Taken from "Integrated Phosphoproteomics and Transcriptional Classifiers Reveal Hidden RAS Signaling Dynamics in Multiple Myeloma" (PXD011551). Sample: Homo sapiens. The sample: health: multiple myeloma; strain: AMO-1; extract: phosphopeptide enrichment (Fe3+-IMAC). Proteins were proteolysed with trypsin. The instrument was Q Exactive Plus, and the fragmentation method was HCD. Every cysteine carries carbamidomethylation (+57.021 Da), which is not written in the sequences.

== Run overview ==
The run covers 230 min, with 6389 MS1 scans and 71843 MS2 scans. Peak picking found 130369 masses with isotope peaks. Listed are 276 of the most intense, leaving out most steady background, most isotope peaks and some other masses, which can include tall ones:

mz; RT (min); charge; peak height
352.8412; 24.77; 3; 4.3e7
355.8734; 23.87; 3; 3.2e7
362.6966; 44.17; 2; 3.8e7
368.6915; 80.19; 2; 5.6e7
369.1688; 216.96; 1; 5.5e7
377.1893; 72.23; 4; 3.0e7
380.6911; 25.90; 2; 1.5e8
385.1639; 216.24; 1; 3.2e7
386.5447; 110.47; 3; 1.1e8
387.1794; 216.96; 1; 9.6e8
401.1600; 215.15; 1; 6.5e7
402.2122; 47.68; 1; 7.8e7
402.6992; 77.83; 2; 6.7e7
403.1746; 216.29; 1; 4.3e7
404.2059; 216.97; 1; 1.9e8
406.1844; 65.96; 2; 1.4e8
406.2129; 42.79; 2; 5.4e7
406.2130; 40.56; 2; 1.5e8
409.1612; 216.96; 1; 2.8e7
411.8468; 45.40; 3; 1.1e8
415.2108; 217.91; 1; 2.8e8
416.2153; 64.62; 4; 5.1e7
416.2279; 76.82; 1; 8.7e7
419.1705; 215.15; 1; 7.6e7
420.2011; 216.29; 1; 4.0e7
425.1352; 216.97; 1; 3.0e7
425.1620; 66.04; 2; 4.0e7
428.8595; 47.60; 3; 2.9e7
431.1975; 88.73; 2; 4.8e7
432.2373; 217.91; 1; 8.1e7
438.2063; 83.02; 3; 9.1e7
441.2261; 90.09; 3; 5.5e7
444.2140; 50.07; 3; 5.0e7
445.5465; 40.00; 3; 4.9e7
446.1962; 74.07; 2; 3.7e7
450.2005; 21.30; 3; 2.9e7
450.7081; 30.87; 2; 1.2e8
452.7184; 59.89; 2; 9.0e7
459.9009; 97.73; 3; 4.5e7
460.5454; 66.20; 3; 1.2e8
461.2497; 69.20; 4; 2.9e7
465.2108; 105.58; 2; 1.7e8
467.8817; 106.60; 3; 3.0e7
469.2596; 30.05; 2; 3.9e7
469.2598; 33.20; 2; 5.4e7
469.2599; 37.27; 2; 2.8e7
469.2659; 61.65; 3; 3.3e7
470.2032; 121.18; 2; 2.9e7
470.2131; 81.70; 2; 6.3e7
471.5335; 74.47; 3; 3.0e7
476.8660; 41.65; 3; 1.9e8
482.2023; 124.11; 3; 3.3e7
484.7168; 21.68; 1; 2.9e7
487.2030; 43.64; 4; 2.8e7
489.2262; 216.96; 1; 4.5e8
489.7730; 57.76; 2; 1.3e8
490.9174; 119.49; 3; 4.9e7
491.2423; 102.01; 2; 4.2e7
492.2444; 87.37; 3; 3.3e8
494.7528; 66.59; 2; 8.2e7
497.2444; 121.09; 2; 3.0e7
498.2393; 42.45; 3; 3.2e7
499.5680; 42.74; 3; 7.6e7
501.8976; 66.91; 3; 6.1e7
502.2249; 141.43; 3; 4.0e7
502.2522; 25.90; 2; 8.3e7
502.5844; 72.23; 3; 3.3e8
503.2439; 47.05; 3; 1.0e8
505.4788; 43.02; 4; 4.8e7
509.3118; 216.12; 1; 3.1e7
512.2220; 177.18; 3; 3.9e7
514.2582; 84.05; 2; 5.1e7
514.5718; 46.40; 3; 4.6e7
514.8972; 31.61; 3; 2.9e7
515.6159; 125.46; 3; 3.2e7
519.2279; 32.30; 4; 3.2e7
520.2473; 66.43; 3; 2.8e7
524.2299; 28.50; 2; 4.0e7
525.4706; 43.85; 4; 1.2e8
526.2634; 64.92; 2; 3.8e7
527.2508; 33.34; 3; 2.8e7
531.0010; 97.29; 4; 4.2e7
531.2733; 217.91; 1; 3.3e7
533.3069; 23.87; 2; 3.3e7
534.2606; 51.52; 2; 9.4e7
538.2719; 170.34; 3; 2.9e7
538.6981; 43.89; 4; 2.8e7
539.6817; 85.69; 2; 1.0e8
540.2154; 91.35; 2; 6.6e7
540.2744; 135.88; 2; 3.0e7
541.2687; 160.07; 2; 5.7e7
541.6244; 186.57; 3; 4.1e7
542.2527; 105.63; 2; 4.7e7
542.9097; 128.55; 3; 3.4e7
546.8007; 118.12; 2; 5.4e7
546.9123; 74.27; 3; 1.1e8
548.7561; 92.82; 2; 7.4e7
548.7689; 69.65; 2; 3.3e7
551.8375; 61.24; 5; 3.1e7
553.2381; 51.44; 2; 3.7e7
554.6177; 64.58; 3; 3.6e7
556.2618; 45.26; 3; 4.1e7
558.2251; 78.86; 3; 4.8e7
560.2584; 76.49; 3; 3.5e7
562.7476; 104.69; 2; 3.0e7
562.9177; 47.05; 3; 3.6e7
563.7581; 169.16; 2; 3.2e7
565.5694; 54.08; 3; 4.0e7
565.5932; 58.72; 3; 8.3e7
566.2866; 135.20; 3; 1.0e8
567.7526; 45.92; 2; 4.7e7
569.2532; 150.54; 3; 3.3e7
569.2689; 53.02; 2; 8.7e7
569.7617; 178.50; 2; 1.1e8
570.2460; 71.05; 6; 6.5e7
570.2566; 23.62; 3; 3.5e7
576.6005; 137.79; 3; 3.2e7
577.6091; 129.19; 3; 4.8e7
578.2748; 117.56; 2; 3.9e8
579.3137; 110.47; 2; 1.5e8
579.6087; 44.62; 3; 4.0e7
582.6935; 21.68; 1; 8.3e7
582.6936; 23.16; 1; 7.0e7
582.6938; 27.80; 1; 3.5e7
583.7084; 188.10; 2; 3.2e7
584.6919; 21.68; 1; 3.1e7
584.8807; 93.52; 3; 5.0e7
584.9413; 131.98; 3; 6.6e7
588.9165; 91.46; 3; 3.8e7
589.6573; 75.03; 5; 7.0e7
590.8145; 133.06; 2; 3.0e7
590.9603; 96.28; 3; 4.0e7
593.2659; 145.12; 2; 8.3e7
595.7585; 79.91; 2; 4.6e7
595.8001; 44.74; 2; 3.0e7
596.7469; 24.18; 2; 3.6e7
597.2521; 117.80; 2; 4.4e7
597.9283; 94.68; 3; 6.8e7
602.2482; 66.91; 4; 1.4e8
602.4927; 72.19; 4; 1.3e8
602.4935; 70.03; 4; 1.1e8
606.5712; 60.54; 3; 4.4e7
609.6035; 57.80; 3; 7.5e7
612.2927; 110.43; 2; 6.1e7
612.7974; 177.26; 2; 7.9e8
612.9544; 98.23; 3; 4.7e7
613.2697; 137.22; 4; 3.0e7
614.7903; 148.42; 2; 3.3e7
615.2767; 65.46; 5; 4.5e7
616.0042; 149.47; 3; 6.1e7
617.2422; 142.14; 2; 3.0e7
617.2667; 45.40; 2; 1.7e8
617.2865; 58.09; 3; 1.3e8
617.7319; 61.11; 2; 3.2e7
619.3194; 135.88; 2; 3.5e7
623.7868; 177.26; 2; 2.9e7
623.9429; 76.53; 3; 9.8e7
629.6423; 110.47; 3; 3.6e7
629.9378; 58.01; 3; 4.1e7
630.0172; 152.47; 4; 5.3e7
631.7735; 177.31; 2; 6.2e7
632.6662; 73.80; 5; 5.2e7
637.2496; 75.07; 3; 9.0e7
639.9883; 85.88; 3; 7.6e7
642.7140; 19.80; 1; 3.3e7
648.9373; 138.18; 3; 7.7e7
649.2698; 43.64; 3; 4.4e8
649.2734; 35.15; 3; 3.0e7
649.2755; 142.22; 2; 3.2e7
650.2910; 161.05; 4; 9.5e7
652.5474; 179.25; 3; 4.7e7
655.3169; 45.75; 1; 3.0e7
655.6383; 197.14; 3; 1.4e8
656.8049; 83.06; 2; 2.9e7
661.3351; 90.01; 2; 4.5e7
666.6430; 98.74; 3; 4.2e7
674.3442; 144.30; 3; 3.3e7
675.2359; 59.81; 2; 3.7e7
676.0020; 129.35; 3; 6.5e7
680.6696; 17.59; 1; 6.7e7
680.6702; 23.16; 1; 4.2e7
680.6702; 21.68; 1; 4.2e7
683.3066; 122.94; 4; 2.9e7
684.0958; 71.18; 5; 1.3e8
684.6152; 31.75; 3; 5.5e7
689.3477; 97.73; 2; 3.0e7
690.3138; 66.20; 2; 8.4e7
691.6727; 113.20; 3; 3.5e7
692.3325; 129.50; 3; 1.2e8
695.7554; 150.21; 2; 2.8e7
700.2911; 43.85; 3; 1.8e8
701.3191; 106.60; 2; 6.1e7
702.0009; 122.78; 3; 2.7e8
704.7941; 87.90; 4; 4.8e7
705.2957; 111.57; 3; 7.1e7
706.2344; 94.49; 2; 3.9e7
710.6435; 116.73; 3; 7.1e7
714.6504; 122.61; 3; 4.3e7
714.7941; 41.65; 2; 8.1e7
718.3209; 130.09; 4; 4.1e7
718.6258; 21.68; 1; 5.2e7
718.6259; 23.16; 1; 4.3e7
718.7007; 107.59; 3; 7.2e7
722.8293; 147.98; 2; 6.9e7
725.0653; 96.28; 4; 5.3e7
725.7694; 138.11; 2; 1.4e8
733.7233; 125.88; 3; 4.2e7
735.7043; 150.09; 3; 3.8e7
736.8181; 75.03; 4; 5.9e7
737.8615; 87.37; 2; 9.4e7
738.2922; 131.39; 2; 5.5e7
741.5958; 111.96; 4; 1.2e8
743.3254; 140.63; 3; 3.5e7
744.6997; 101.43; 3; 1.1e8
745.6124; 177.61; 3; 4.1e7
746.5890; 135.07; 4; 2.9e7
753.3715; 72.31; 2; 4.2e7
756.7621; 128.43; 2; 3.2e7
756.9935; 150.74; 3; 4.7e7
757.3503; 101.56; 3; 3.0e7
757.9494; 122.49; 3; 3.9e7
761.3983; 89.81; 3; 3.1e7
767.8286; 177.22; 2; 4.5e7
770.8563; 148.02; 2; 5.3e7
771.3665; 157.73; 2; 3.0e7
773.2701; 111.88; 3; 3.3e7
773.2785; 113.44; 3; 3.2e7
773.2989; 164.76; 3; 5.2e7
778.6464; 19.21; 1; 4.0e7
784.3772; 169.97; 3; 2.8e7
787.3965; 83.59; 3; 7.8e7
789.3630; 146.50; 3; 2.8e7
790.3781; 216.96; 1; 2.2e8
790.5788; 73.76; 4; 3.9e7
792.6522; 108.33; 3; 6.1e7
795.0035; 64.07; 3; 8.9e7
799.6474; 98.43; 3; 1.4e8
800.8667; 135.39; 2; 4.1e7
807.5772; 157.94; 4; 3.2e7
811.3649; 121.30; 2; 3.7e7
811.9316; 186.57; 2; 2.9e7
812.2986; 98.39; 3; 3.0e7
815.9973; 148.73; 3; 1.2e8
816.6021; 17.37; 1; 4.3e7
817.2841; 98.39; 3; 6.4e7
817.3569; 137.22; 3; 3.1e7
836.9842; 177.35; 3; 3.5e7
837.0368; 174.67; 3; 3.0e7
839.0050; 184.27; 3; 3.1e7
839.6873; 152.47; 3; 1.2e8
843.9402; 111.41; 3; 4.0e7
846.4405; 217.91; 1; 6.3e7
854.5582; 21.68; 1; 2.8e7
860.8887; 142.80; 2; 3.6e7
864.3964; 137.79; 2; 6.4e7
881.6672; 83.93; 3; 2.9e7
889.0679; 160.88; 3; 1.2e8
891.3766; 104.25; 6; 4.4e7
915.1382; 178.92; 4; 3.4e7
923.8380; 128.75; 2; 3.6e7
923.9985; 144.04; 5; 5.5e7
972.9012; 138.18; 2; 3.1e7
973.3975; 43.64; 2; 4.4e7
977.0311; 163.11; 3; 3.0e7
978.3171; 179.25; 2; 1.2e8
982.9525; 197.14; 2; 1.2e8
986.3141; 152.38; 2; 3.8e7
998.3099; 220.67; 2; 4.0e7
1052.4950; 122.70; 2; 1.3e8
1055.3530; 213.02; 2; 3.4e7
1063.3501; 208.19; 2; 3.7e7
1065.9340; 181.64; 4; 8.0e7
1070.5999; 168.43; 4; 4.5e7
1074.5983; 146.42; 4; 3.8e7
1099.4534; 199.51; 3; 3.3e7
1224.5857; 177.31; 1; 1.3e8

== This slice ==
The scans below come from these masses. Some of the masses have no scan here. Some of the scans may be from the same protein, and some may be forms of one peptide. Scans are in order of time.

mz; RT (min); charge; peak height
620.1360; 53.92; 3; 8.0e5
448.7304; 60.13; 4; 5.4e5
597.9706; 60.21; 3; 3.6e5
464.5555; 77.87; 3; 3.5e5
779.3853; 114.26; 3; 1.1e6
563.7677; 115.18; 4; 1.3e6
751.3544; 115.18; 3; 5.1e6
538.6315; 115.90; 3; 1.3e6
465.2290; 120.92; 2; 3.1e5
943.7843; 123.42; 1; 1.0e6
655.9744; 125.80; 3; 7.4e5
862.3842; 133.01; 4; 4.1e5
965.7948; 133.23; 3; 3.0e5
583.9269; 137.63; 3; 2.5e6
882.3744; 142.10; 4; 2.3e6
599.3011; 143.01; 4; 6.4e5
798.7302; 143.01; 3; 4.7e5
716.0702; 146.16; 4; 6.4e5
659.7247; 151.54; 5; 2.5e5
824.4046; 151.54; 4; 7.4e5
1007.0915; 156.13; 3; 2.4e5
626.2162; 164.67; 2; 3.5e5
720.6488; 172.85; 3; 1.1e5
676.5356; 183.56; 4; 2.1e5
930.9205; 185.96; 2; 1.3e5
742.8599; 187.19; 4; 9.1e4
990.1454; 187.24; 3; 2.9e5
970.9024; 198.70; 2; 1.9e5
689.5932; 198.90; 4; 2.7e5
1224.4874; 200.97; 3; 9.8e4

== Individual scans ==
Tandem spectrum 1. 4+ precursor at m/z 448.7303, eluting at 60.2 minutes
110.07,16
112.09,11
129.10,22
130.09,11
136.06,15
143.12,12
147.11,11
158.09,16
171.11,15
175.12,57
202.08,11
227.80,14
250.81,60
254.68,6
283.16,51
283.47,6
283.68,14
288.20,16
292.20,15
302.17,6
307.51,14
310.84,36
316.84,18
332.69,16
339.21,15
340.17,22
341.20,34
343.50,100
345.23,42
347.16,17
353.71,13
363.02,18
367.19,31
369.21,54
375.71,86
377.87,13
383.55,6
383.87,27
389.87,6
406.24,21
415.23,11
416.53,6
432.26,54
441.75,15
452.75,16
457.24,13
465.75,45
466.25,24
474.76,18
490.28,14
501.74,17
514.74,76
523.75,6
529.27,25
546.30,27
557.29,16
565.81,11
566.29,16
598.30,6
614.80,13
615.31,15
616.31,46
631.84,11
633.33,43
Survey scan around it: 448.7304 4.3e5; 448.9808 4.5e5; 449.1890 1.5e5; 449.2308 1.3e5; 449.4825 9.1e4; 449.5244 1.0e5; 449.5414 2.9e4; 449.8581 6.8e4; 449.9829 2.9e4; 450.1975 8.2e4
Proposed peptide: RRPRDS(+79.97)PTLSNSGIR
Est. probability: 0.98
Peaks accounted for: 112.09 immonium R-17 | 143.12 GI-28 internal | 158.09 y1-17 | 171.11 GI internal | 175.12 y1 | 202.08 SN internal | 227.80 b5^3+ | 283.47 b6^3+ | 283.68 b4^2+ | 288.20 y2 | 302.17 TLS internal | 332.69 b5-17^2+ | 341.20 b5^2+ | 345.23 y3 | 375.71 b6-98^2+ | 415.23 y4-17 | 432.26 y4 | 474.76 b8-98^2+ | 514.74 b8-18^2+ | 523.75 b8^2+ | 529.27 y5-17 | 546.30 y5 | 614.80 b10-18^2+ | 615.31 y6-18 | 616.31 y6-17 | 631.84 b11-98^2+ | 633.33 y6

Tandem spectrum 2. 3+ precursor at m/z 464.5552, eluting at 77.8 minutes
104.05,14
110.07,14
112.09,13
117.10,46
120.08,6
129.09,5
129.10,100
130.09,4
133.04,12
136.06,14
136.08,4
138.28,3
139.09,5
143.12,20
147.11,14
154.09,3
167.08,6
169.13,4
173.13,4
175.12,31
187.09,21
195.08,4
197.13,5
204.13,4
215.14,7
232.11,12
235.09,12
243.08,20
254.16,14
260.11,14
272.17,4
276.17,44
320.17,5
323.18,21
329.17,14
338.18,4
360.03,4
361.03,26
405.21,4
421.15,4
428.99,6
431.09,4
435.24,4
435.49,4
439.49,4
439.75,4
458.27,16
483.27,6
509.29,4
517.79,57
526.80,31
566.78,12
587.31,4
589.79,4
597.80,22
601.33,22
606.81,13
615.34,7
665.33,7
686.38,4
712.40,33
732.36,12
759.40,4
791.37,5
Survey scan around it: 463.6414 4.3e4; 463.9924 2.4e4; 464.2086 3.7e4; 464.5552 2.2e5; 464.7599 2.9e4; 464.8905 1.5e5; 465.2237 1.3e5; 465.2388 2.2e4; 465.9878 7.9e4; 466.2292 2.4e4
Proposed peptide: VCPRS(+79.97)PPLETR
Est. probability: 0.99
Peaks accounted for: 112.09 immonium R-17 | 133.04 immonium C(cam) | 175.12 y1 | 232.11 a2 | 260.11 b2 | 276.17 y2 | 405.21 y3 | 517.79 y9-98^2+ | 566.78 y9^2+ | 597.80 y10-98^2+ | 615.34 y5 | 712.40 y6

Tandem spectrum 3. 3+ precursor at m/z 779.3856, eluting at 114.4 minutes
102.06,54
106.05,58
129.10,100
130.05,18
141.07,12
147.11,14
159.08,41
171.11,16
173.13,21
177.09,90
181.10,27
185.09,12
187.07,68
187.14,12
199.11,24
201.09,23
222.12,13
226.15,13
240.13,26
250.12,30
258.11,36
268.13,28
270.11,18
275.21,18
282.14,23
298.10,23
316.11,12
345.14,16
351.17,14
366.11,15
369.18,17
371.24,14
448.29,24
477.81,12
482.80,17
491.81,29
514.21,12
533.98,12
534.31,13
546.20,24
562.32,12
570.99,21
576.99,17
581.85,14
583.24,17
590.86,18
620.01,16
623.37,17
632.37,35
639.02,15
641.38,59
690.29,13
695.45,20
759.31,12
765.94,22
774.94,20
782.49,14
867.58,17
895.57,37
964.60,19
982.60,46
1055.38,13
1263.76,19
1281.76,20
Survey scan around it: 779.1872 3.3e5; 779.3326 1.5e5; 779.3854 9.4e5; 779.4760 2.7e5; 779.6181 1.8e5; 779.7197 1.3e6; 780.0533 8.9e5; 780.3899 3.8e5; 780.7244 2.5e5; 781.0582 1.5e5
Proposed peptide: ITRKPVTVSPTTPTS(+79.97)PTEGEAS
Est. probability: 0.80
Other candidates: ITRKPVTVSPTTPT(+79.97)SPTEGEAS (0.05)
Localization is not certain.
Peaks accounted for (first sequence): 102.06 immonium E | 106.05 y1 | 159.08 y2-18 | 171.11 PT-28 internal | 177.09 y2 | 181.10 PT-18 internal | 185.09 SP internal | 187.07 EG internal | 187.14 a2 | 199.11 PT internal | 201.09 EA internal | 226.15 KP internal | 258.11 GEA internal | 298.10 EGE-18 internal | 316.11 EGE internal | 345.14 y4-18 | 366.11 PTS(+79.97) internal | 371.24 b3 | 448.29 b8^2+ | 482.80 b9-18^2+ | 491.81 b9^2+ | 514.21 PTEGE internal | 581.85 b11-18^2+ | 590.86 b11^2+ | 632.37 b12-18^2+ | 641.38 b12^2+ | 690.29 y7 | 695.45 b6 | 759.31 y8-98 | 774.94 b15-98^2+ | 867.58 a8 | 895.57 b8 | 964.60 b9-18 | 982.60 b9 | 1055.38 y10 | 1263.76 b12-18 | 1281.76 b12

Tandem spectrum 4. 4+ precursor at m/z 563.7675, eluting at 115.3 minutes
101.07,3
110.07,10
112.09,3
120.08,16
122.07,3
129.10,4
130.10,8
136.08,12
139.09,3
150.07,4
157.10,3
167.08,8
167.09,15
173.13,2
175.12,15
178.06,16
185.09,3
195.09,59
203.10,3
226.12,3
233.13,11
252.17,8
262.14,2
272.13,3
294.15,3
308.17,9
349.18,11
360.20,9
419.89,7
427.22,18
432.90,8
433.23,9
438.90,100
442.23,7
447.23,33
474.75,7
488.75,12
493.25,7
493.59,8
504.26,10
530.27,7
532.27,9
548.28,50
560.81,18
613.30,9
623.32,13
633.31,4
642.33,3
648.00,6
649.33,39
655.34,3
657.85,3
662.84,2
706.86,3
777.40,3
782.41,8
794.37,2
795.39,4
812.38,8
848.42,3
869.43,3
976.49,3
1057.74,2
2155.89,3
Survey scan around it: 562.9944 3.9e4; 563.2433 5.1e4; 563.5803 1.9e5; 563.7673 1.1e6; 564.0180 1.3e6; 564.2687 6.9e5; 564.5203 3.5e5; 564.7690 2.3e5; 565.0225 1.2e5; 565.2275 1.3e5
Proposed peptide: GHLSRPEAQSLS(+79.97)PYTTSANR
Est. probability: 0.95
Peaks accounted for: 101.07 immonium Q | 110.07 immonium H | 112.09 immonium R-17 | 136.08 immonium Y | 167.09 a2 | 175.12 y1 | 185.09 TT-18 internal | 195.09 b2 | 203.10 TT internal | 272.13 y2-17 | 308.17 b3 | 360.20 y3 | 447.23 y4 | 488.75 b9^2+ | 530.27 y5-18 | 532.27 b10^2+ | 548.28 y5 | 623.32 b12-98^2+ | 649.33 y6 | 777.40 b7 | 812.38 y7 | 976.49 b9

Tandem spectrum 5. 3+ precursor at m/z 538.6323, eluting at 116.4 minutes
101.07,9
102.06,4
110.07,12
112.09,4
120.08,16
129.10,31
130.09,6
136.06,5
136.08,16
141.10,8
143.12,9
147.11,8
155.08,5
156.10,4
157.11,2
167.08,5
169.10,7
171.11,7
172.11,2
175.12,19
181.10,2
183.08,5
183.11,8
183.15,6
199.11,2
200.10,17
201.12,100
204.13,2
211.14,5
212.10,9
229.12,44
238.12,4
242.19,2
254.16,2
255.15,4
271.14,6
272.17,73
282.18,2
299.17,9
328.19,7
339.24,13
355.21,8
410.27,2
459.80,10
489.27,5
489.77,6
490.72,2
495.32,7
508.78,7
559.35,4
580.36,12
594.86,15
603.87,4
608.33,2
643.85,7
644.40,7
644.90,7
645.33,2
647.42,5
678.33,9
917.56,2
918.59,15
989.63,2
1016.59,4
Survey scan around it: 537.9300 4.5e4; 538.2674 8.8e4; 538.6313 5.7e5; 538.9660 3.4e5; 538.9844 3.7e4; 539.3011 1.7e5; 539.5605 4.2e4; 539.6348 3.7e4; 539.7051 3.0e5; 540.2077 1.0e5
Proposed peptide: DLVAQAPLKPKT(+79.97)PR
Est. probability: 0.99
Peaks accounted for: 101.07 immonium Q | 112.09 immonium R-17 | 141.10 AP-28 internal | 143.12 VA-28 internal | 157.11 y1-18 | 169.10 AP internal | 171.11 VA internal | 172.11 AQ-28 internal | 175.12 y1 | 183.15 PL-28 internal | 200.10 AQ internal | 201.12 a2 | 211.14 PL internal | 229.12 b2 | 242.19 LK internal | 254.16 y2-18 | 255.15 y2-17 | 271.14 AQA internal | 272.17 y2 | 282.18 APL internal | 299.17 VAQ internal | 328.19 b3 | 339.24 PLK internal | 355.21 y3-98 | 410.27 APLK internal | 459.80 y8-98^2+ | 495.32 y9-98^2+ | 508.78 y8^2+ | 559.35 y10-98^2+ | 580.36 y5-98 | 594.86 y11-98^2+ | 608.33 y10^2+ | 643.85 y11^2+ | 644.40 y12-98^2+ | 644.90 y12-98^2+ isotope | 678.33 y5 | 918.59 y8-98 | 989.63 y9-98

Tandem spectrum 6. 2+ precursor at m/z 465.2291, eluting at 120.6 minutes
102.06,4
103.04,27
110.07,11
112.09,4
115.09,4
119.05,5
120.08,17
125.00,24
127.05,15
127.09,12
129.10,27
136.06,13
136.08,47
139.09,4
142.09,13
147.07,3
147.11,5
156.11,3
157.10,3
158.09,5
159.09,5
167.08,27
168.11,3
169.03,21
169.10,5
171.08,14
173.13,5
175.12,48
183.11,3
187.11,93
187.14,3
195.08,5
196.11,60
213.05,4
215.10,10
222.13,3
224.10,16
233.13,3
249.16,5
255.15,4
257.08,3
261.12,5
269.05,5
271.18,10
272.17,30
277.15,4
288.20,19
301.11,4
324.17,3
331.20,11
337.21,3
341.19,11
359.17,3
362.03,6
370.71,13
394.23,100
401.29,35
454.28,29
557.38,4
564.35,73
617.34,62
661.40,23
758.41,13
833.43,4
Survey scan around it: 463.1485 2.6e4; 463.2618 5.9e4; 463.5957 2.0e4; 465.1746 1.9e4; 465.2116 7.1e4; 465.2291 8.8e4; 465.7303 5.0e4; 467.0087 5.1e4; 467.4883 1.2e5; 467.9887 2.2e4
Proposed peptide: TS(+79.97)PYILR
Est. probability: 0.90
Other candidates: T(+79.97)SPYILR (0.05)
Localization is not certain.
Peaks accounted for (first sequence): 112.09 immonium R-17 | 136.08 immonium Y | 158.09 y1-17 | 171.08 b2-98 | 175.12 y1 | 269.05 b2 | 271.18 y2-17 | 288.20 y2 | 331.20 y5^2+ | 401.29 y3 | 564.35 y4 | 661.40 y5

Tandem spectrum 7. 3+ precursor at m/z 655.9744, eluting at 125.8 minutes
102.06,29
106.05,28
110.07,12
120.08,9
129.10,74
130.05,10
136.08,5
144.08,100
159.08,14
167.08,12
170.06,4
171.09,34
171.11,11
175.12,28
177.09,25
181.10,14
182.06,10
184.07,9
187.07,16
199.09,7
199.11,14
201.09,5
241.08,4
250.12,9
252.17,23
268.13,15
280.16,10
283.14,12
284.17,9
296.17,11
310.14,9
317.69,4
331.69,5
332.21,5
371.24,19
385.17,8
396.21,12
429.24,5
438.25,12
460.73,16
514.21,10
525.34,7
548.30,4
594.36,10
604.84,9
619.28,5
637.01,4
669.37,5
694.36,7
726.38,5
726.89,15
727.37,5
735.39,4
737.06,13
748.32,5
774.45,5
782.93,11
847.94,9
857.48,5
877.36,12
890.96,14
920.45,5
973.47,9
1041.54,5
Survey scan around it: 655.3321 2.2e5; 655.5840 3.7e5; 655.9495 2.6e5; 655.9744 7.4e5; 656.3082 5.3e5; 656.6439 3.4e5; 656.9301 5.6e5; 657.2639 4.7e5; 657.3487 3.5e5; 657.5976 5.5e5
Proposed peptide: KPVTVS(+79.97)PTTPTSPTEGEAS
Est. probability: 0.40
Other candidates: KPVTVSPTT(+79.97)PTSPTEGEAS (0.15)
Localization is not certain.
Peaks accounted for (first sequence): 102.06 immonium E | 106.05 y1 | 159.08 y2-18 | 177.09 y2 | 525.34 b5 | 594.36 b6-98 | 973.47 b9-18

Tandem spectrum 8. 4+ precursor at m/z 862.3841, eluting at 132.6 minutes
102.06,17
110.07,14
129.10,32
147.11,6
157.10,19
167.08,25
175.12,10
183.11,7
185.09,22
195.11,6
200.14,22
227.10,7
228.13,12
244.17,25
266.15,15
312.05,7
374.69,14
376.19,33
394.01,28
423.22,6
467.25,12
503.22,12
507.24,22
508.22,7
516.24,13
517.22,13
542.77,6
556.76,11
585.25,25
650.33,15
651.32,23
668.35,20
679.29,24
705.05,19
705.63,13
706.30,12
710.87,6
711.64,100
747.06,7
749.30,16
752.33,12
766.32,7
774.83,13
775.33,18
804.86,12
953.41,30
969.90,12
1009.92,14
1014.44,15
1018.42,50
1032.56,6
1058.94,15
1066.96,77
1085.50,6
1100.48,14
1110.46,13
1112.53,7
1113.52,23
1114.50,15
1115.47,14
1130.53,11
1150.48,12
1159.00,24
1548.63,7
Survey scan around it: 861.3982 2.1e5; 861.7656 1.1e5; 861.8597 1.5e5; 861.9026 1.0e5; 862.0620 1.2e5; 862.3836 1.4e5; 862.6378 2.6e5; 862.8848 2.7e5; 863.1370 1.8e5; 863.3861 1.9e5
Proposed peptide: QVQSRS(+79.97)PPAVPSPPSSTDHSSHFSNFNDNSR
Est. probability: 0.60
Other candidates: QVQS(+79.97)RSPPAVPSPPSSTDHSSHFSNFNDNSR (0.35)
Localization is not certain.
Peaks accounted for (first sequence): 110.07 immonium H | 157.10 PS-28 internal | 167.08 PS-18 internal | 175.12 y1 | 185.09 PS internal | 195.11 PP internal | 200.14 a2 | 228.13 b2 | 266.15 PPA internal | 376.19 y3 | 467.25 b9-98^2+ | 507.24 b9-18^2+ | 516.24 b9^2+ | 556.76 b10-18^2+ | 585.25 PPSSTD internal | 668.35 b6-98 | 679.29 y18^3+ | 706.30 y12^2+ | 711.64 y19^3+ | 749.30 b6-17 | 752.33 y6 | 766.32 b6 | 774.83 y13^2+ | 775.33 y13^2+ isotope | 953.41 y8 | 969.90 y17^2+ | 1009.92 y18-17^2+ | 1014.44 b9-17 | 1018.42 y18^2+ | 1032.56 b10-98 | 1066.96 y19^2+ | 1100.48 y9 | 1110.46 y20^2+ | 1112.53 b10-18 | 1113.52 b10-17 | 1130.53 b10 | 1150.48 y21-17^2+ | 1159.00 y21^2+ | 1548.63 y13

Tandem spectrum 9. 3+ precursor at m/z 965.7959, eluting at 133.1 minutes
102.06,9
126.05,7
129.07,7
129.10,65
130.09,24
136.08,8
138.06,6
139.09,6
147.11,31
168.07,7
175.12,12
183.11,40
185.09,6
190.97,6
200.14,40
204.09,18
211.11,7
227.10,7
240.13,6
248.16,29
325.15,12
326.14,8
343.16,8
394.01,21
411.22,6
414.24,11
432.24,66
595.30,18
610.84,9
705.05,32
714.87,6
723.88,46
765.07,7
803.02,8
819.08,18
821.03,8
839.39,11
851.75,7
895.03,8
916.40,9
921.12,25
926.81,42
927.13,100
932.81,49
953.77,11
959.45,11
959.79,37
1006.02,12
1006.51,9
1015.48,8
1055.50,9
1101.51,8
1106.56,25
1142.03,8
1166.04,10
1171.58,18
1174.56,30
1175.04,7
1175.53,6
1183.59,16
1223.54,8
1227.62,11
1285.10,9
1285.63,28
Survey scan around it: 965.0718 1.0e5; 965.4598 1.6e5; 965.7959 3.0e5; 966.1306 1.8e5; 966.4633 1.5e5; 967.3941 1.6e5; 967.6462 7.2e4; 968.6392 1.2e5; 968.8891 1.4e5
Proposed peptide: QVDLESNPQNRS(+79.97)PESRPSVVYPSTK via the M+1 peak
Est. probability: 0.80
Peaks accounted for: 102.06 immonium E | 129.10 y1-18 | 130.09 y1-17 | 136.08 immonium Y | 147.11 y1 | 185.09 PS internal | 200.14 a2 | 211.11 b2-17 | 227.10 PE internal | 248.16 y2 | 325.15 b3-18 | 326.14 b3-17 | 343.16 b3 | 414.24 y4-18 | 432.24 y4 | 610.84 y11^2+ | 714.87 y13-18^2+ | 723.88 y13^2+ | 932.81 precursor-98^3+ | 959.45 precursor-18^3+ | 959.79 precursor-17^3+ | 1006.02 y18-98^2+ | 1106.56 y20-98^2+ | 1142.03 b20-17^2+ | 1227.62 y22-98^2+

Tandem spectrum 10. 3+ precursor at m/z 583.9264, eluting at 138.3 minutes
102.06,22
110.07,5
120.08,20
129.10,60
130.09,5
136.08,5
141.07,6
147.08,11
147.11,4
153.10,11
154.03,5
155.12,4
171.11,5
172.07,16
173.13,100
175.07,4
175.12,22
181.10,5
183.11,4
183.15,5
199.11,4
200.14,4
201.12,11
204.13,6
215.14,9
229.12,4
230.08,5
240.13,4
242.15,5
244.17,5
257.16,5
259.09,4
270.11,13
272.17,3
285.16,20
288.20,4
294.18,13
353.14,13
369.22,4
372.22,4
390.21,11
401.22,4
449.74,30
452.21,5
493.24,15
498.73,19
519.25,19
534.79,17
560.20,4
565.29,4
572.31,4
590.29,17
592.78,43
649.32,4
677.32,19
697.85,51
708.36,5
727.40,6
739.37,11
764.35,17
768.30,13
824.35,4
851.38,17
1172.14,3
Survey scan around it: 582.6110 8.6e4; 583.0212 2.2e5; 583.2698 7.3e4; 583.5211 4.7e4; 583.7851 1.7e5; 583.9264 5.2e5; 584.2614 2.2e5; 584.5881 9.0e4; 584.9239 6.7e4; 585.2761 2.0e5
Proposed peptide: TTNVRQTY(+79.97)DDGAATR via the M+1 peak
Est. probability: 0.40
Other candidates: TTNVRQT(+79.97)YDDGAATR via the M+1 peak (0.05)
Localization is not certain.
Peaks accounted for (first sequence): 136.08 immonium Y | 175.12 y1 | 401.22 b7^2+ | 572.31 b5 | 590.29 y6 | 824.35 y14^2+

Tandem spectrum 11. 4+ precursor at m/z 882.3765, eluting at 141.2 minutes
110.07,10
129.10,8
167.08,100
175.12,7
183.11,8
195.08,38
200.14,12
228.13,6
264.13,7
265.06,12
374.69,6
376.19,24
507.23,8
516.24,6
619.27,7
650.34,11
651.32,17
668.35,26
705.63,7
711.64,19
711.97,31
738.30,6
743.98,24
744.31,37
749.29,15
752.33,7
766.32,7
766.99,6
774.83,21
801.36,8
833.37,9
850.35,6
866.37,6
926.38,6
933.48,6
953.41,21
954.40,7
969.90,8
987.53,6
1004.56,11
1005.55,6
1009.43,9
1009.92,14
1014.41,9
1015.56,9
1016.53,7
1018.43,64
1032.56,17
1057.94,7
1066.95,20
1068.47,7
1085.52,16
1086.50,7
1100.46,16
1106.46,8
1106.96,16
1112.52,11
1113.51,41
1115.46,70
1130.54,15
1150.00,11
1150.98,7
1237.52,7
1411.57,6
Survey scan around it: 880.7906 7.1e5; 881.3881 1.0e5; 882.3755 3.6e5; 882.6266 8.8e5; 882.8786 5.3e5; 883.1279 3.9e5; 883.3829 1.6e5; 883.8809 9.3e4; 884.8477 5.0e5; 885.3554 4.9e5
Proposed peptide: QVQSRS(+79.97)PPAVPS(+79.97)PPSSTDHSSHFSNFNDNSR
Est. probability: 0.65
Other candidates: QVQS(+79.97)RSPPAVPS(+79.97)PPSSTDHSSHFSNFNDNSR (0.30)
Localization is not certain.
Peaks accounted for (first sequence): 110.07 immonium H | 175.12 y1 | 200.14 a2 | 228.13 b2 | 265.06 S(+79.97)P internal | 376.19 y3 | 507.23 b9-18^2+ | 516.24 b9^2+ | 619.27 y10^2+ | 668.35 b6-98 | 711.64 y19^3+ | 711.97 y19^3+ isotope | 749.29 b6-17 | 752.33 y6 | 766.32 b6 | 774.83 y13^2+ | 866.37 y7 | 926.38 y16^2+ | 933.48 b9-98 | 953.41 y8 | 969.90 y17^2+ | 1009.43 y18-18^2+ | 1009.92 y18-17^2+ | 1018.43 y18^2+ | 1032.56 b10-98 | 1057.94 y19-18^2+ | 1066.95 y19^2+ | 1100.46 y9 | 1112.52 b10-18 | 1113.51 b10-17 | 1130.54 b10 | 1150.00 y21-98^2+ | 1237.52 y10

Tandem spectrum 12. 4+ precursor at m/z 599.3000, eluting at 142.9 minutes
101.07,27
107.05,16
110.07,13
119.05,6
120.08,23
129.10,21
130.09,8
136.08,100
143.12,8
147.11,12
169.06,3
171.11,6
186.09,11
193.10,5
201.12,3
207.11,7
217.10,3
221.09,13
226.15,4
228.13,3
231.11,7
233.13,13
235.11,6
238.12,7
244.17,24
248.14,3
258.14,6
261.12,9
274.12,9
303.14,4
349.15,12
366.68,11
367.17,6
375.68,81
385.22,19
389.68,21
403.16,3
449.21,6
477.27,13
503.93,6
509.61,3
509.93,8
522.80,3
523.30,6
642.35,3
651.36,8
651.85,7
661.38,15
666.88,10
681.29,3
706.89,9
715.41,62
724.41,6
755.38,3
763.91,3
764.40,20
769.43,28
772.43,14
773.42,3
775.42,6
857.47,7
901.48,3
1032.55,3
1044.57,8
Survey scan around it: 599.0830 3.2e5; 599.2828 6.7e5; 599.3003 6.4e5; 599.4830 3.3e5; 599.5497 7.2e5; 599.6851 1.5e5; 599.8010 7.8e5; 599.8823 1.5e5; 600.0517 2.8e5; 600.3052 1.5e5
Proposed peptide: YGQFSGLNPGGRPIT(+79.97)PPRNSAK
Est. probability: 0.90
Peaks accounted for: 101.07 immonium Q | 120.08 immonium F | 129.10 y1-18 | 130.09 y1-17 | 136.08 immonium Y | 143.12 GL-28 internal | 147.11 y1 | 171.11 GL internal | 186.09 GQ internal | 193.10 a2 | 201.12 y2-17 | 207.11 FS-28 internal | 217.10 FS-18 internal | 221.09 b2 | 228.13 LN internal | 235.11 FS internal | 258.14 SGL internal | 349.15 b3 | 385.22 y7^2+ | 509.93 y14^3+ | 666.88 y13-98^2+ | 715.41 y14-98^2+ | 755.38 y14-18^2+ | 764.40 y14^2+ | 769.43 y7 | 772.43 y15-98^2+ | 857.47 y17-98^2+

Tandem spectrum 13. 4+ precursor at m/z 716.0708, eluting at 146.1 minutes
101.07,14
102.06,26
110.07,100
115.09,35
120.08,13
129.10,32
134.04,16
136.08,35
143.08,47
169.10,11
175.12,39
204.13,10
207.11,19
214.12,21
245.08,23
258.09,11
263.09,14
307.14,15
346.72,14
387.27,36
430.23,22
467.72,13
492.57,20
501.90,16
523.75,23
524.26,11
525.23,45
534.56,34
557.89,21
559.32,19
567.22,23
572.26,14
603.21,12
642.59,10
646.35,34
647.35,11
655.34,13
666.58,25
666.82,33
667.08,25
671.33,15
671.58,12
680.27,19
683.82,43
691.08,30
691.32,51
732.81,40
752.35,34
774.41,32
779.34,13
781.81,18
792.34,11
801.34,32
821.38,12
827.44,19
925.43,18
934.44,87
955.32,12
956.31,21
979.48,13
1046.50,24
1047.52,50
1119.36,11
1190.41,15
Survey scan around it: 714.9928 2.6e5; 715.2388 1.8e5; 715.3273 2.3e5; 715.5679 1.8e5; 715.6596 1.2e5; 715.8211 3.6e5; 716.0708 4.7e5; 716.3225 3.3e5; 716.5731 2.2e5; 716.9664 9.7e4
Proposed peptide: RISS(+79.97)SSVQPCSEEVSTPQDSLAQCK via the M+1 peak
Est. probability: 0.15
Other candidates: RIS(+79.97)SSSVQPCSEEVSTPQDSLAQCK via the M+1 peak (0.15); RISSS(+79.97)SVQPCSEEVSTPQDSLAQCK via the M+1 peak (0.10)
Localization is not certain.
Peaks accounted for (first sequence): 101.07 immonium Q | 102.06 immonium E | 129.10 y1-18 | 307.14 y2 | 523.75 y9^2+ | 680.27 b6-18 | 691.32 precursor-98^4+ | 779.34 b7-18 | 821.38 y7 | 827.44 b8-98 | 925.43 b8 | 1046.50 y9

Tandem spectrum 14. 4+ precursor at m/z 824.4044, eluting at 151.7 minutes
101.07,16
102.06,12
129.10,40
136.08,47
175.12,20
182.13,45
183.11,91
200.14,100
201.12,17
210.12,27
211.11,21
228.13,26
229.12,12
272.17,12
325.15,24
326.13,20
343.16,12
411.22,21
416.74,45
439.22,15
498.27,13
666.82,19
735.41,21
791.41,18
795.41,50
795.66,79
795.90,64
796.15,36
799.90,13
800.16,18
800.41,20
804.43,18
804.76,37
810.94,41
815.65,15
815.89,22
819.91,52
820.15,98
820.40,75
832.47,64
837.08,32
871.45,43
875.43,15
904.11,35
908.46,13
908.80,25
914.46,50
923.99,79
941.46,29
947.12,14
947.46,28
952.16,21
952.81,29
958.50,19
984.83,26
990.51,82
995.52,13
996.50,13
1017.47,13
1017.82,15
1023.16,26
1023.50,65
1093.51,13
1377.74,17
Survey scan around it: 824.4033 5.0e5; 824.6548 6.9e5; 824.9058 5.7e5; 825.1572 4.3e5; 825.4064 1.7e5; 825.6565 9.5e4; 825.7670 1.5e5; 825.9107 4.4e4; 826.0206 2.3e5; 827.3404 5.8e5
Proposed peptide: QVDLESNPQNRS(+79.97)PESRPSVVYPSTKFPR
Est. probability: 0.90
Other candidates: QVDLES(+79.97)NPQNRSPESRPSVVYPSTKFPR (0.05)
Localization is not certain.
Peaks accounted for (first sequence): 101.07 a1 | 102.06 immonium E | 136.08 immonium Y | 175.12 y1 | 200.14 a2 | 201.12 DL-28 internal | 210.12 y3^2+ | 211.11 b2-17 | 228.13 b2 | 229.12 DL internal | 272.17 y2 | 325.15 b3-18 | 326.13 b3-17 | 343.16 b3 | 416.74 y7^2+ | 439.22 b4-17 | 498.27 y8^2+ | 735.41 y6 | 799.90 precursor-98^4+ | 800.16 precursor-98^4+ isotope | 800.41 precursor-98^4+ 2nd isotope | 810.94 y14^2+ | 819.91 precursor-18^4+ | 820.15 precursor-17^4+ | 820.40 precursor-17^4+ isotope | 832.47 y7 | 837.08 y21^3+ | 904.11 y23^3+ | 923.99 y16^2+ | 947.12 y24^3+ | 947.46 y24^3+ isotope | 958.50 y17-98^2+ | 984.83 y25^3+ | 995.52 y8 | 1023.16 y26^3+ | 1023.50 y26^3+ isotope | 1377.74 y12

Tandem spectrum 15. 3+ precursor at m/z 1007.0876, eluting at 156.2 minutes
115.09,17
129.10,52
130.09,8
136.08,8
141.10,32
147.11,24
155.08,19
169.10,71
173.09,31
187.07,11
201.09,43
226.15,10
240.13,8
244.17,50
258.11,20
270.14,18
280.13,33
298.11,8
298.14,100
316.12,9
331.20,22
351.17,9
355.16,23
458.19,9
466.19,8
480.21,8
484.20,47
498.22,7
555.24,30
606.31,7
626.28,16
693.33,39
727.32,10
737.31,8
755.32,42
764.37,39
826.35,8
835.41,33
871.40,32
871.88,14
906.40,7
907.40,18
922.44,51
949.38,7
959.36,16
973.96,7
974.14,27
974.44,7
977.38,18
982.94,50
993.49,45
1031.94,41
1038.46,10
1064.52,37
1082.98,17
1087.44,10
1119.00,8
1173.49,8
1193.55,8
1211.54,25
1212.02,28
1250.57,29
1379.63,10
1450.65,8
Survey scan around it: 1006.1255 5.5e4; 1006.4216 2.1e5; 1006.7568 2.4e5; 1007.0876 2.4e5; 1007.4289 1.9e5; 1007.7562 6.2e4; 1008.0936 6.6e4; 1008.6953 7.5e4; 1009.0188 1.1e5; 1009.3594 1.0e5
Proposed peptide: LPALSHSEGEEDEDEEEDEGKGWSSEK via the M+1 peak
Est. probability: 0.55
Peaks accounted for: 129.10 y1-18 | 130.09 y1-17 | 147.11 y1 | 173.09 y3-18^2+ | 626.28 y11^2+ | 693.33 y6 | 755.32 b14^2+ | 835.41 b8

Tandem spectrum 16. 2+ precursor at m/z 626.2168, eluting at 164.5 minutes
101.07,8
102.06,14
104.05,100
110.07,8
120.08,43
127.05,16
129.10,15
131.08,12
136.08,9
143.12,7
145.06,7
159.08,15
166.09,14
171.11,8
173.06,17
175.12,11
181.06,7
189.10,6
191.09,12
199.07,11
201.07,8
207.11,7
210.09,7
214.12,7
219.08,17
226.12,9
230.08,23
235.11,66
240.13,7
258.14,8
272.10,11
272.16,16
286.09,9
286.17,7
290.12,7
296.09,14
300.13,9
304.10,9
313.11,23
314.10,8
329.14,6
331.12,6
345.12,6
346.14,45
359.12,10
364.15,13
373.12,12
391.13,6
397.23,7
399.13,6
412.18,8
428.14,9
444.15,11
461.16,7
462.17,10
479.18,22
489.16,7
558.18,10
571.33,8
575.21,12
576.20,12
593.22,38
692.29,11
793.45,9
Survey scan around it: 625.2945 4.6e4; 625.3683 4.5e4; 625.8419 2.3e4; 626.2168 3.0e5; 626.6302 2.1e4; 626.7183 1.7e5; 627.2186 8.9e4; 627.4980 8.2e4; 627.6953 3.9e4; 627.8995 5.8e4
Proposed peptide: GDMSAVNDES(+79.97)F
Est. probability: 0.99
Peaks accounted for: 102.06 immonium E | 104.05 immonium M | 120.08 immonium F | 131.08 SA-28 internal | 143.12 AV-28 internal | 145.06 a2 | 159.08 SA internal | 166.09 y1 | 171.11 AV internal | 173.06 b2 | 191.09 MS-28 internal | 201.07 MS-18 internal | 214.12 VN internal | 219.08 MS internal | 230.08 ND internal | 235.11 y2-98 | 240.13 SAV-18 internal | 258.14 SAV internal | 286.09 b3-18 | 290.12 MSA internal | 304.10 b3 | 329.14 VND internal | 359.12 NDE internal | 364.15 y3-98 | 373.12 b4-18 | 391.13 b4 | 444.15 b5-18 | 462.17 b5 | 479.18 y4-98 | 593.22 y5-98 | 692.29 y6-98

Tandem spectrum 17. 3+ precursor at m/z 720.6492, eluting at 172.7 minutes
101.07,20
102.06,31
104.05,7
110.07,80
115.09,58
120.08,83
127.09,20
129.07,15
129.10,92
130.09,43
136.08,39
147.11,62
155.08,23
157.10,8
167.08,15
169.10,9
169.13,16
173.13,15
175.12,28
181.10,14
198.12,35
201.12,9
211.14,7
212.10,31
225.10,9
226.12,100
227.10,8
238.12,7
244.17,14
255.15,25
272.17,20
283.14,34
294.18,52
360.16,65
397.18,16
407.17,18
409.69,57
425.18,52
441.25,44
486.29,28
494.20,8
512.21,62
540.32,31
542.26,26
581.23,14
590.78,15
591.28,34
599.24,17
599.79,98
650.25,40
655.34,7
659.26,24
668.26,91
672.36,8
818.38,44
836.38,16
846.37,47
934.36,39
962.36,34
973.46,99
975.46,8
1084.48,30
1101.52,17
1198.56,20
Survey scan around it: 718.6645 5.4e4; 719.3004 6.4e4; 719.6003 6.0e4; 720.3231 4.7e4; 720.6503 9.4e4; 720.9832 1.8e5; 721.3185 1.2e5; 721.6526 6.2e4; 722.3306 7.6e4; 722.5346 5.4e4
Proposed peptide: (+42.01)-ASSHSSS(+79.97)PVPQGSSSDVFFK
Est. probability: 0.98
Peaks accounted for: 101.07 immonium Q | 110.07 immonium H | 120.08 immonium F | 129.10 y1-18 | 130.09 y1-17 | 147.11 y1 | 198.12 PQ-28 internal | 225.10 SH internal | 226.12 PQ internal | 283.14 PQG internal | 294.18 y2 | 397.18 a4 | 407.17 b4-18 | 425.18 b4 | 441.25 y3 | 494.20 b5-18 | 512.21 b5 | 540.32 y4 | 542.26 y10-18^2+ | 581.23 b6-18 | 590.78 y11-18^2+ | 591.28 y11-17^2+ | 599.24 b6 | 599.79 y11^2+ | 655.34 y5 | 668.26 b7-98 | 962.36 b9 | 973.46 y9 | 1084.48 y10-17 | 1101.52 y10 | 1198.56 y11

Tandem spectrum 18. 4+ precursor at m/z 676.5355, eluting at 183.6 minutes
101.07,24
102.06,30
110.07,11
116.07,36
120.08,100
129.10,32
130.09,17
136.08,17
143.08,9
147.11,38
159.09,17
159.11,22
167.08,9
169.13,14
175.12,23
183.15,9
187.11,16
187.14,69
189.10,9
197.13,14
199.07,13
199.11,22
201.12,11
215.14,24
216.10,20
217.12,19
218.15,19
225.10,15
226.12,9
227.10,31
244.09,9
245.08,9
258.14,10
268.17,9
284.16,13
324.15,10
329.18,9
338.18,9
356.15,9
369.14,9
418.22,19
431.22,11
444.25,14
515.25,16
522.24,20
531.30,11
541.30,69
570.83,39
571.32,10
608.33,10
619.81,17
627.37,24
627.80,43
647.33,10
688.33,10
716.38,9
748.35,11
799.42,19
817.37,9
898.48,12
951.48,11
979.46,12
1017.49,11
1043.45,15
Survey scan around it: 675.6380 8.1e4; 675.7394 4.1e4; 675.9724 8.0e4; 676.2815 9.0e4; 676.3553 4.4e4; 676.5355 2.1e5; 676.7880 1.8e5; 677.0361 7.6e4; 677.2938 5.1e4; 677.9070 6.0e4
Proposed peptide: TLS(+79.97)VAAAFNEDEDSEPEEM(+15.99)PPEAK via the M+1 peak
Est. probability: 0.80
Other candidates: TLSVAAAFNEDEDS(+79.97)EPEEM(+15.99)PPEAK via the M+1 peak (0.10)
Localization is not certain.
Peaks accounted for (first sequence): 102.06 immonium E | 120.08 immonium F | 129.10 y1-18 | 130.09 y1-17 | 147.11 y1 | 187.14 a2 | 197.13 b2-18 | 201.12 y2-17 | 215.14 b2 | 218.15 y2 | 284.16 b3-98 | 324.15 PPE internal | 329.18 y3-18 | 356.15 EPE internal | 444.25 y4 | 522.24 y9^2+ | 541.30 y5 | 688.33 y6 | 817.37 y7

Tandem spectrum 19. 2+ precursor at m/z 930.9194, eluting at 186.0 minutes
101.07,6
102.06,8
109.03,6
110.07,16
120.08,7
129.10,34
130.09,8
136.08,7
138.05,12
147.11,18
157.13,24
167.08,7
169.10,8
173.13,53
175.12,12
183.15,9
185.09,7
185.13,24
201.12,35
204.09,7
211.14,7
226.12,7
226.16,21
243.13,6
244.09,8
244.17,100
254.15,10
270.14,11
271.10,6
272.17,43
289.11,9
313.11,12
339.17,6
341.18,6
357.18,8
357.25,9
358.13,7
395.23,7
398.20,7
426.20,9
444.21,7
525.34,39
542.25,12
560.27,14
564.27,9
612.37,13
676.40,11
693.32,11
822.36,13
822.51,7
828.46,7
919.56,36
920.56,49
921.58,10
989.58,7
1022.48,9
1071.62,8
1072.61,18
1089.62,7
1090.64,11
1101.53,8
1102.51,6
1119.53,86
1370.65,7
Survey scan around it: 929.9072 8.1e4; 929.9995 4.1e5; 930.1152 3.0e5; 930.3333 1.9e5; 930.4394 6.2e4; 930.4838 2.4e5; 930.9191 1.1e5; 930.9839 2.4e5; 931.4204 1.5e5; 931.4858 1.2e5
Proposed peptide: TVSS(+79.97)SSLPSLEEYEPR
Est. probability: 0.30
Other candidates: TVSSS(+79.97)SLPSLEEYEPR (0.25); TVS(+79.97)SSSLPSLEEYEPR (0.25); TVSSSS(+79.97)LPSLEEYEPR (0.15)
Localization is not certain.
Peaks accounted for (first sequence): 102.06 immonium E | 136.08 immonium Y | 173.13 a2 | 175.12 y1 | 201.12 b2 | 270.14 b3-18 | 272.17 y2 | 357.18 b4-98 | 444.21 b5-98 | 560.27 y9^2+ | 564.27 y4 | 693.32 y5 | 822.36 y6 | 1022.48 y8 | 1101.53 y9-18 | 1102.51 y9-17 | 1119.53 y9

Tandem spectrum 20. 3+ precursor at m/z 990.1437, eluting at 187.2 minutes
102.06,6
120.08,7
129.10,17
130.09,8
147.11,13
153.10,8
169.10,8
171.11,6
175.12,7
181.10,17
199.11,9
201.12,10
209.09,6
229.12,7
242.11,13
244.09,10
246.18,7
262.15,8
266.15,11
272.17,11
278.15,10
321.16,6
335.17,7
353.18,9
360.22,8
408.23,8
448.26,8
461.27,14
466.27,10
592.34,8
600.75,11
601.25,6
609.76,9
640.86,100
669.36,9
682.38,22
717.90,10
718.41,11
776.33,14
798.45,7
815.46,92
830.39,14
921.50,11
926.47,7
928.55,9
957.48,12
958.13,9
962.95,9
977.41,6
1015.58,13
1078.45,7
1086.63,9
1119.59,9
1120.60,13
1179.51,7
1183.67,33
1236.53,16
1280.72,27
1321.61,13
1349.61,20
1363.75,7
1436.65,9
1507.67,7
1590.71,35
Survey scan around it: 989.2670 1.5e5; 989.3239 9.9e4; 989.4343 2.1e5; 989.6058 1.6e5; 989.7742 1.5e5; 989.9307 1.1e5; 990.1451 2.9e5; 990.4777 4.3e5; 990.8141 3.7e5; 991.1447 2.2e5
Proposed peptide: DQGFRGDGGSTTGLSAT(+79.97)PPASLPGSLTNVK
Est. probability: 0.98
Peaks accounted for: 120.08 immonium F | 129.10 y1-18 | 130.09 y1-17 | 147.11 y1 | 169.10 PA internal | 171.11 GL internal | 201.12 LS internal | 242.11 PGS internal | 244.09 b2 | 246.18 y2 | 266.15 PPA internal | 353.18 PPAS internal | 360.22 y3 | 408.23 y8^2+ | 466.27 PPASL internal | 592.34 y12^2+ | 609.76 b13-18^2+ | 640.86 y13^2+ | 682.38 y14-98^2+ | 717.90 y15-98^2+ | 718.41 y7 | 776.33 b7 | 815.46 y8 | 928.55 y9 | 957.48 precursor-98^3+ | 977.41 b10 | 1015.58 y10 | 1078.45 b11 | 1179.51 b12 | 1183.67 y12 | 1236.53 b13 | 1280.72 y13 | 1321.61 a14 | 1349.61 b14 | 1363.75 y14-98 | 1436.65 b15 | 1507.67 b16 | 1590.71 b17-98

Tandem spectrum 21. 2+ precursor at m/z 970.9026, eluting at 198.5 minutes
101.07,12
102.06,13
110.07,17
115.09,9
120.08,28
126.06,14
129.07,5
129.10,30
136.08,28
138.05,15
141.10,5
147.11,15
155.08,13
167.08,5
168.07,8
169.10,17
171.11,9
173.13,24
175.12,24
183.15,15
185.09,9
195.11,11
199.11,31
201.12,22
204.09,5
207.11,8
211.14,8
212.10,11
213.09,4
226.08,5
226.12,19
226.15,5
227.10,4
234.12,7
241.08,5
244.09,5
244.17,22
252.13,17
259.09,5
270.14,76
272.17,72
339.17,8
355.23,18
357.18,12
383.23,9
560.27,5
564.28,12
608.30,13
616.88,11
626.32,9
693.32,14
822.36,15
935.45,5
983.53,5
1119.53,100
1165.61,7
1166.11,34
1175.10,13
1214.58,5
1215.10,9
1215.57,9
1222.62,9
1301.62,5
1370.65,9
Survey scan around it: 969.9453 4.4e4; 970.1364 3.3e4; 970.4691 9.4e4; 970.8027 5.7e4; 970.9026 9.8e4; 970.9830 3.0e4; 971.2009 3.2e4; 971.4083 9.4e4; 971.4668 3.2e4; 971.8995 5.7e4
Proposed peptide: TVS(+79.97)SSS(+79.97)LPSLEEYEPR
Est. probability: 0.45
Other candidates: TVSS(+79.97)SS(+79.97)LPSLEEYEPR (0.15); TVSSS(+79.97)S(+79.97)LPSLEEYEPR (0.15); TVS(+79.97)SS(+79.97)SLPSLEEYEPR (0.10)
Localization is not certain.
Peaks accounted for (first sequence): 102.06 immonium E | 136.08 immonium Y | 167.08 PS-18 internal | 173.13 a2 | 175.12 y1 | 183.15 LP-28 internal | 185.09 PS internal | 199.11 EP-28 internal | 201.12 b2 | 211.14 LP internal | 227.10 EP internal | 241.08 EE-18 internal | 259.09 EE internal | 270.14 b3-98 | 272.17 y2 | 357.18 b4-98 | 560.27 y9^2+ | 564.28 y4 | 608.30 y10-17^2+ | 693.32 y5 | 822.36 y6 | 935.45 y7 | 1119.53 y9

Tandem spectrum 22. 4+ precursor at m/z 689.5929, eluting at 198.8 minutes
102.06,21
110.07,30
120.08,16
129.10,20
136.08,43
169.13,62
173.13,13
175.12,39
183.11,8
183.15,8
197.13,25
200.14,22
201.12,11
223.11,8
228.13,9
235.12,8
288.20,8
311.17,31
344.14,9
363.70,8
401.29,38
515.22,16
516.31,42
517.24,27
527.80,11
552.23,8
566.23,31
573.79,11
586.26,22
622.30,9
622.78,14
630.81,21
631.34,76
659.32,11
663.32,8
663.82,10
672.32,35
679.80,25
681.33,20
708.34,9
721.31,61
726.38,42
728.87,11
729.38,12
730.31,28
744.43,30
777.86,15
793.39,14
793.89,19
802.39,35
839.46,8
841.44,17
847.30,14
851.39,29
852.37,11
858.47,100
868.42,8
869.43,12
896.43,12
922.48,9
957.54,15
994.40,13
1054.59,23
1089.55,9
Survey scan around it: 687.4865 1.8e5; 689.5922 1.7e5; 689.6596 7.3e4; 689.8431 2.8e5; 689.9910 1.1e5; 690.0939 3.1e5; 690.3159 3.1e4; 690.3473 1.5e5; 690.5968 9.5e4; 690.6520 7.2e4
Proposed peptide: DRSSS(+79.97)APNVHINTIEPVNIDDLIR
Est. probability: 0.40
Other candidates: DRSS(+79.97)SAPNVHINTIEPVNIDDLIR (0.30); DRS(+79.97)SSAPNVHINTIEPVNIDDLIR (0.25)
Localization is not certain.
Peaks accounted for (first sequence): 102.06 immonium E | 110.07 immonium H | 169.13 PV-28 internal | 175.12 y1 | 197.13 PV internal | 200.14 IN-28 internal | 228.13 IN internal | 288.20 y2 | 311.17 PNV internal | 344.14 IDD internal | 401.29 y3 | 515.22 b5-98 | 516.31 y4 | 517.24 b10-98^2+ | 527.80 y9^2+ | 566.23 b10^2+ | 573.79 b11-98^2+ | 586.26 b6-98 | 622.78 b11^2+ | 630.81 b12-98^2+ | 631.34 y5 | 679.80 b12^2+ | 681.33 b13-98^2+ | 721.31 b13-18^2+ | 730.31 b13^2+ | 744.43 y6 | 777.86 b14-18^2+ | 802.39 b15-98^2+ | 841.44 y7-17 | 851.39 b15^2+ | 858.47 y7 | 896.43 b9-98 | 957.54 y8 | 994.40 b9 | 1054.59 y9

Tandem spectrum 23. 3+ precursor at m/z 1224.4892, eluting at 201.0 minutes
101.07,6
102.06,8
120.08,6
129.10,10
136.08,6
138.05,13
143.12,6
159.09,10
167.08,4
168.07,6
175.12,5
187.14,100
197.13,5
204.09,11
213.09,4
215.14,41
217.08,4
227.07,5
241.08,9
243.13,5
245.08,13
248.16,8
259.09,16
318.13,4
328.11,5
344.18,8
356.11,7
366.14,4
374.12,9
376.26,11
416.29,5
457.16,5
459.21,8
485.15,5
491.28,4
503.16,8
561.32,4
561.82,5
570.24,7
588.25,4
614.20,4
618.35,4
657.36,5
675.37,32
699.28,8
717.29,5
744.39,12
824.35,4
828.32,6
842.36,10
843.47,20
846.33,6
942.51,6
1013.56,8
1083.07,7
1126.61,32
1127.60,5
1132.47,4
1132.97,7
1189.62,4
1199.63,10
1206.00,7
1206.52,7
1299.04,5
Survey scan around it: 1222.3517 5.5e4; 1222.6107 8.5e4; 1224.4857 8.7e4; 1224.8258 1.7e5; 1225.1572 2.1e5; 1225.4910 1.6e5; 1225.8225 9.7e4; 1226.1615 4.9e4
Proposed peptide: TLEDEEEMWFNTDEDDMEDGEAVVS(+79.97)PSDKTK
Est. probability: 0.98
Peaks accounted for: 102.06 immonium E | 120.08 immonium F | 129.10 y1-18 | 159.09 immonium W | 187.14 a2 | 197.13 b2-18 | 215.14 b2 | 217.08 TD internal | 227.07 ED-18 internal | 241.08 EE-18 internal | 243.13 LE internal | 245.08 ED internal | 248.16 y2 | 259.09 EE internal | 318.13 MW internal | 344.18 b3 | 356.11 EDE-18 internal | 366.14 VVS(+79.97) internal | 374.12 EDE internal | 376.26 y3 | 459.21 b4 | 491.28 y4 | 503.16 EDEE internal | 570.24 b5-18 | 588.25 b5 | 657.36 y6-18 | 675.37 y6 | 699.28 b6-18 | 717.29 b6 | 744.39 y7-98 | 824.35 y7-18 | 828.32 b7-18 | 842.36 y7 | 843.47 y8-98 | 846.33 b7 | 942.51 y9-98 | 1013.56 y10-98 | 1132.47 y21-98^2+ | 1132.97 y21-98^2+ isotope | 1199.63 y12-98 | 1206.00 y22-98^2+ | 1299.04 y23-98^2+

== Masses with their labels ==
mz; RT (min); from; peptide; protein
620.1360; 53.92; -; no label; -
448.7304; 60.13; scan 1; RRPRDS(+79.97)PTLSNSGIR; ATP13A1
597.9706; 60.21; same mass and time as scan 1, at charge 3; RRPRDS(+79.97)PTLSNSGIR; ATP13A1
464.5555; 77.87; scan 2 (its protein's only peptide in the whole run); VCPRS(+79.97)PPLETR; BACH2 (rests on one peptide)
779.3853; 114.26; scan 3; ITRKPVTVSPTTPTS(+79.97)PTEGEAS (site uncertain); DYNC1LI1
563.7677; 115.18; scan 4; GHLSRPEAQSLS(+79.97)PYTTSANR; MTA2
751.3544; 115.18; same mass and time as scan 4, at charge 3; GHLSRPEAQSLS(+79.97)PYTTSANR; MTA2
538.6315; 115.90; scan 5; DLVAQAPLKPKT(+79.97)PR; MTA2
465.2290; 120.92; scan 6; TS(+79.97)PYILR (site uncertain); CENPF
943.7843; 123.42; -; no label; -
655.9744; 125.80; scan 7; KPVTVS(+79.97)PTTPTSPTEGEAS (only a guess); DYNC1LI1, if the peptide is right
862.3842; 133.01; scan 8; QVQSRS(+79.97)PPAVPSPPSSTDHSSHFSNFNDNSR (site uncertain); HELZ
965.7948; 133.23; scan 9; QVDLESNPQNRS(+79.97)PESRPSVVYPSTK via the M+1 peak (uncertain); HELZ, if the peptide is right
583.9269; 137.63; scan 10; TTNVRQTY(+79.97)DDGAATR via the M+1 peak (only a guess); ZC3H14, if the peptide is right
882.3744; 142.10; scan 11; QVQSRS(+79.97)PPAVPS(+79.97)PPSSTDHSSHFSNFNDNSR (site uncertain); HELZ
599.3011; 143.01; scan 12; YGQFSGLNPGGRPIT(+79.97)PPRNSAK; PPP1CA
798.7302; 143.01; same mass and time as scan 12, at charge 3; YGQFSGLNPGGRPIT(+79.97)PPRNSAK; PPP1CA
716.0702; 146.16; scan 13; RISS(+79.97)SSVQPCSEEVSTPQDSLAQCK via the M+1 peak (only a guess); HELZ, if the peptide is right
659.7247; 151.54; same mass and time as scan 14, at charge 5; QVDLESNPQNRS(+79.97)PESRPSVVYPSTKFPR (site uncertain); HELZ
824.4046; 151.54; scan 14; QVDLESNPQNRS(+79.97)PESRPSVVYPSTKFPR (site uncertain); HELZ
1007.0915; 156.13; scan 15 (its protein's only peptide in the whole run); LPALSHSEGEEDEDEEEDEGKGWSSEK via the M+1 peak (uncertain); BRPF1, if the peptide is right (rests on one peptide)
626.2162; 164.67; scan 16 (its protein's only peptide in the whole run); GDMSAVNDES(+79.97)F; RYBP (rests on one peptide)
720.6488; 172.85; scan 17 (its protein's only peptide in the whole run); (+42.01)-ASSHSSS(+79.97)PVPQGSSSDVFFK; VPS54 (rests on one peptide)
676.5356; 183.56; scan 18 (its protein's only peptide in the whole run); TLS(+79.97)VAAAFNEDEDSEPEEM(+15.99)PPEAK via the M+1 peak (site uncertain); PCNP (rests on one peptide)
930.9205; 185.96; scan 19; TVSS(+79.97)SSLPSLEEYEPR (site uncertain); HELZ
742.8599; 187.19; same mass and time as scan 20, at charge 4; DQGFRGDGGSTTGLSAT(+79.97)PPASLPGSLTNVK; BRAF
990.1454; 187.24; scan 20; DQGFRGDGGSTTGLSAT(+79.97)PPASLPGSLTNVK; BRAF
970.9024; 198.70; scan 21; TVS(+79.97)SSS(+79.97)LPSLEEYEPR (site uncertain); HELZ
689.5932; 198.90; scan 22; DRSSS(+79.97)APNVHINTIEPVNIDDLIR (site uncertain); BRAF
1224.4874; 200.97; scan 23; TLEDEEEMWFNTDEDDMEDGEAVVS(+79.97)PSDKTK; PPP4R3A

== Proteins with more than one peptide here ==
- Scans 4 and 5: 2 peptides of Metastasis-associated protein MTA2 (MTA2, O94776). These scans cover residues 424-443 and 523-536 of its 668 residues.
- Scans 8, 11, 14, 19 and 21: 3 peptides of Probable helicase with zinc finger domain (HELZ, P42694). These scans cover residues 1306-1333, 1609-1639 and 1736-1751 of its 1942 residues. Scans 9 and 13 may belong here too.
- Scans 20 and 22: 2 peptides of Serine/threonine-protein kinase B-raf (BRAF, P15056). These scans cover residues 361-414 of its 766 residues.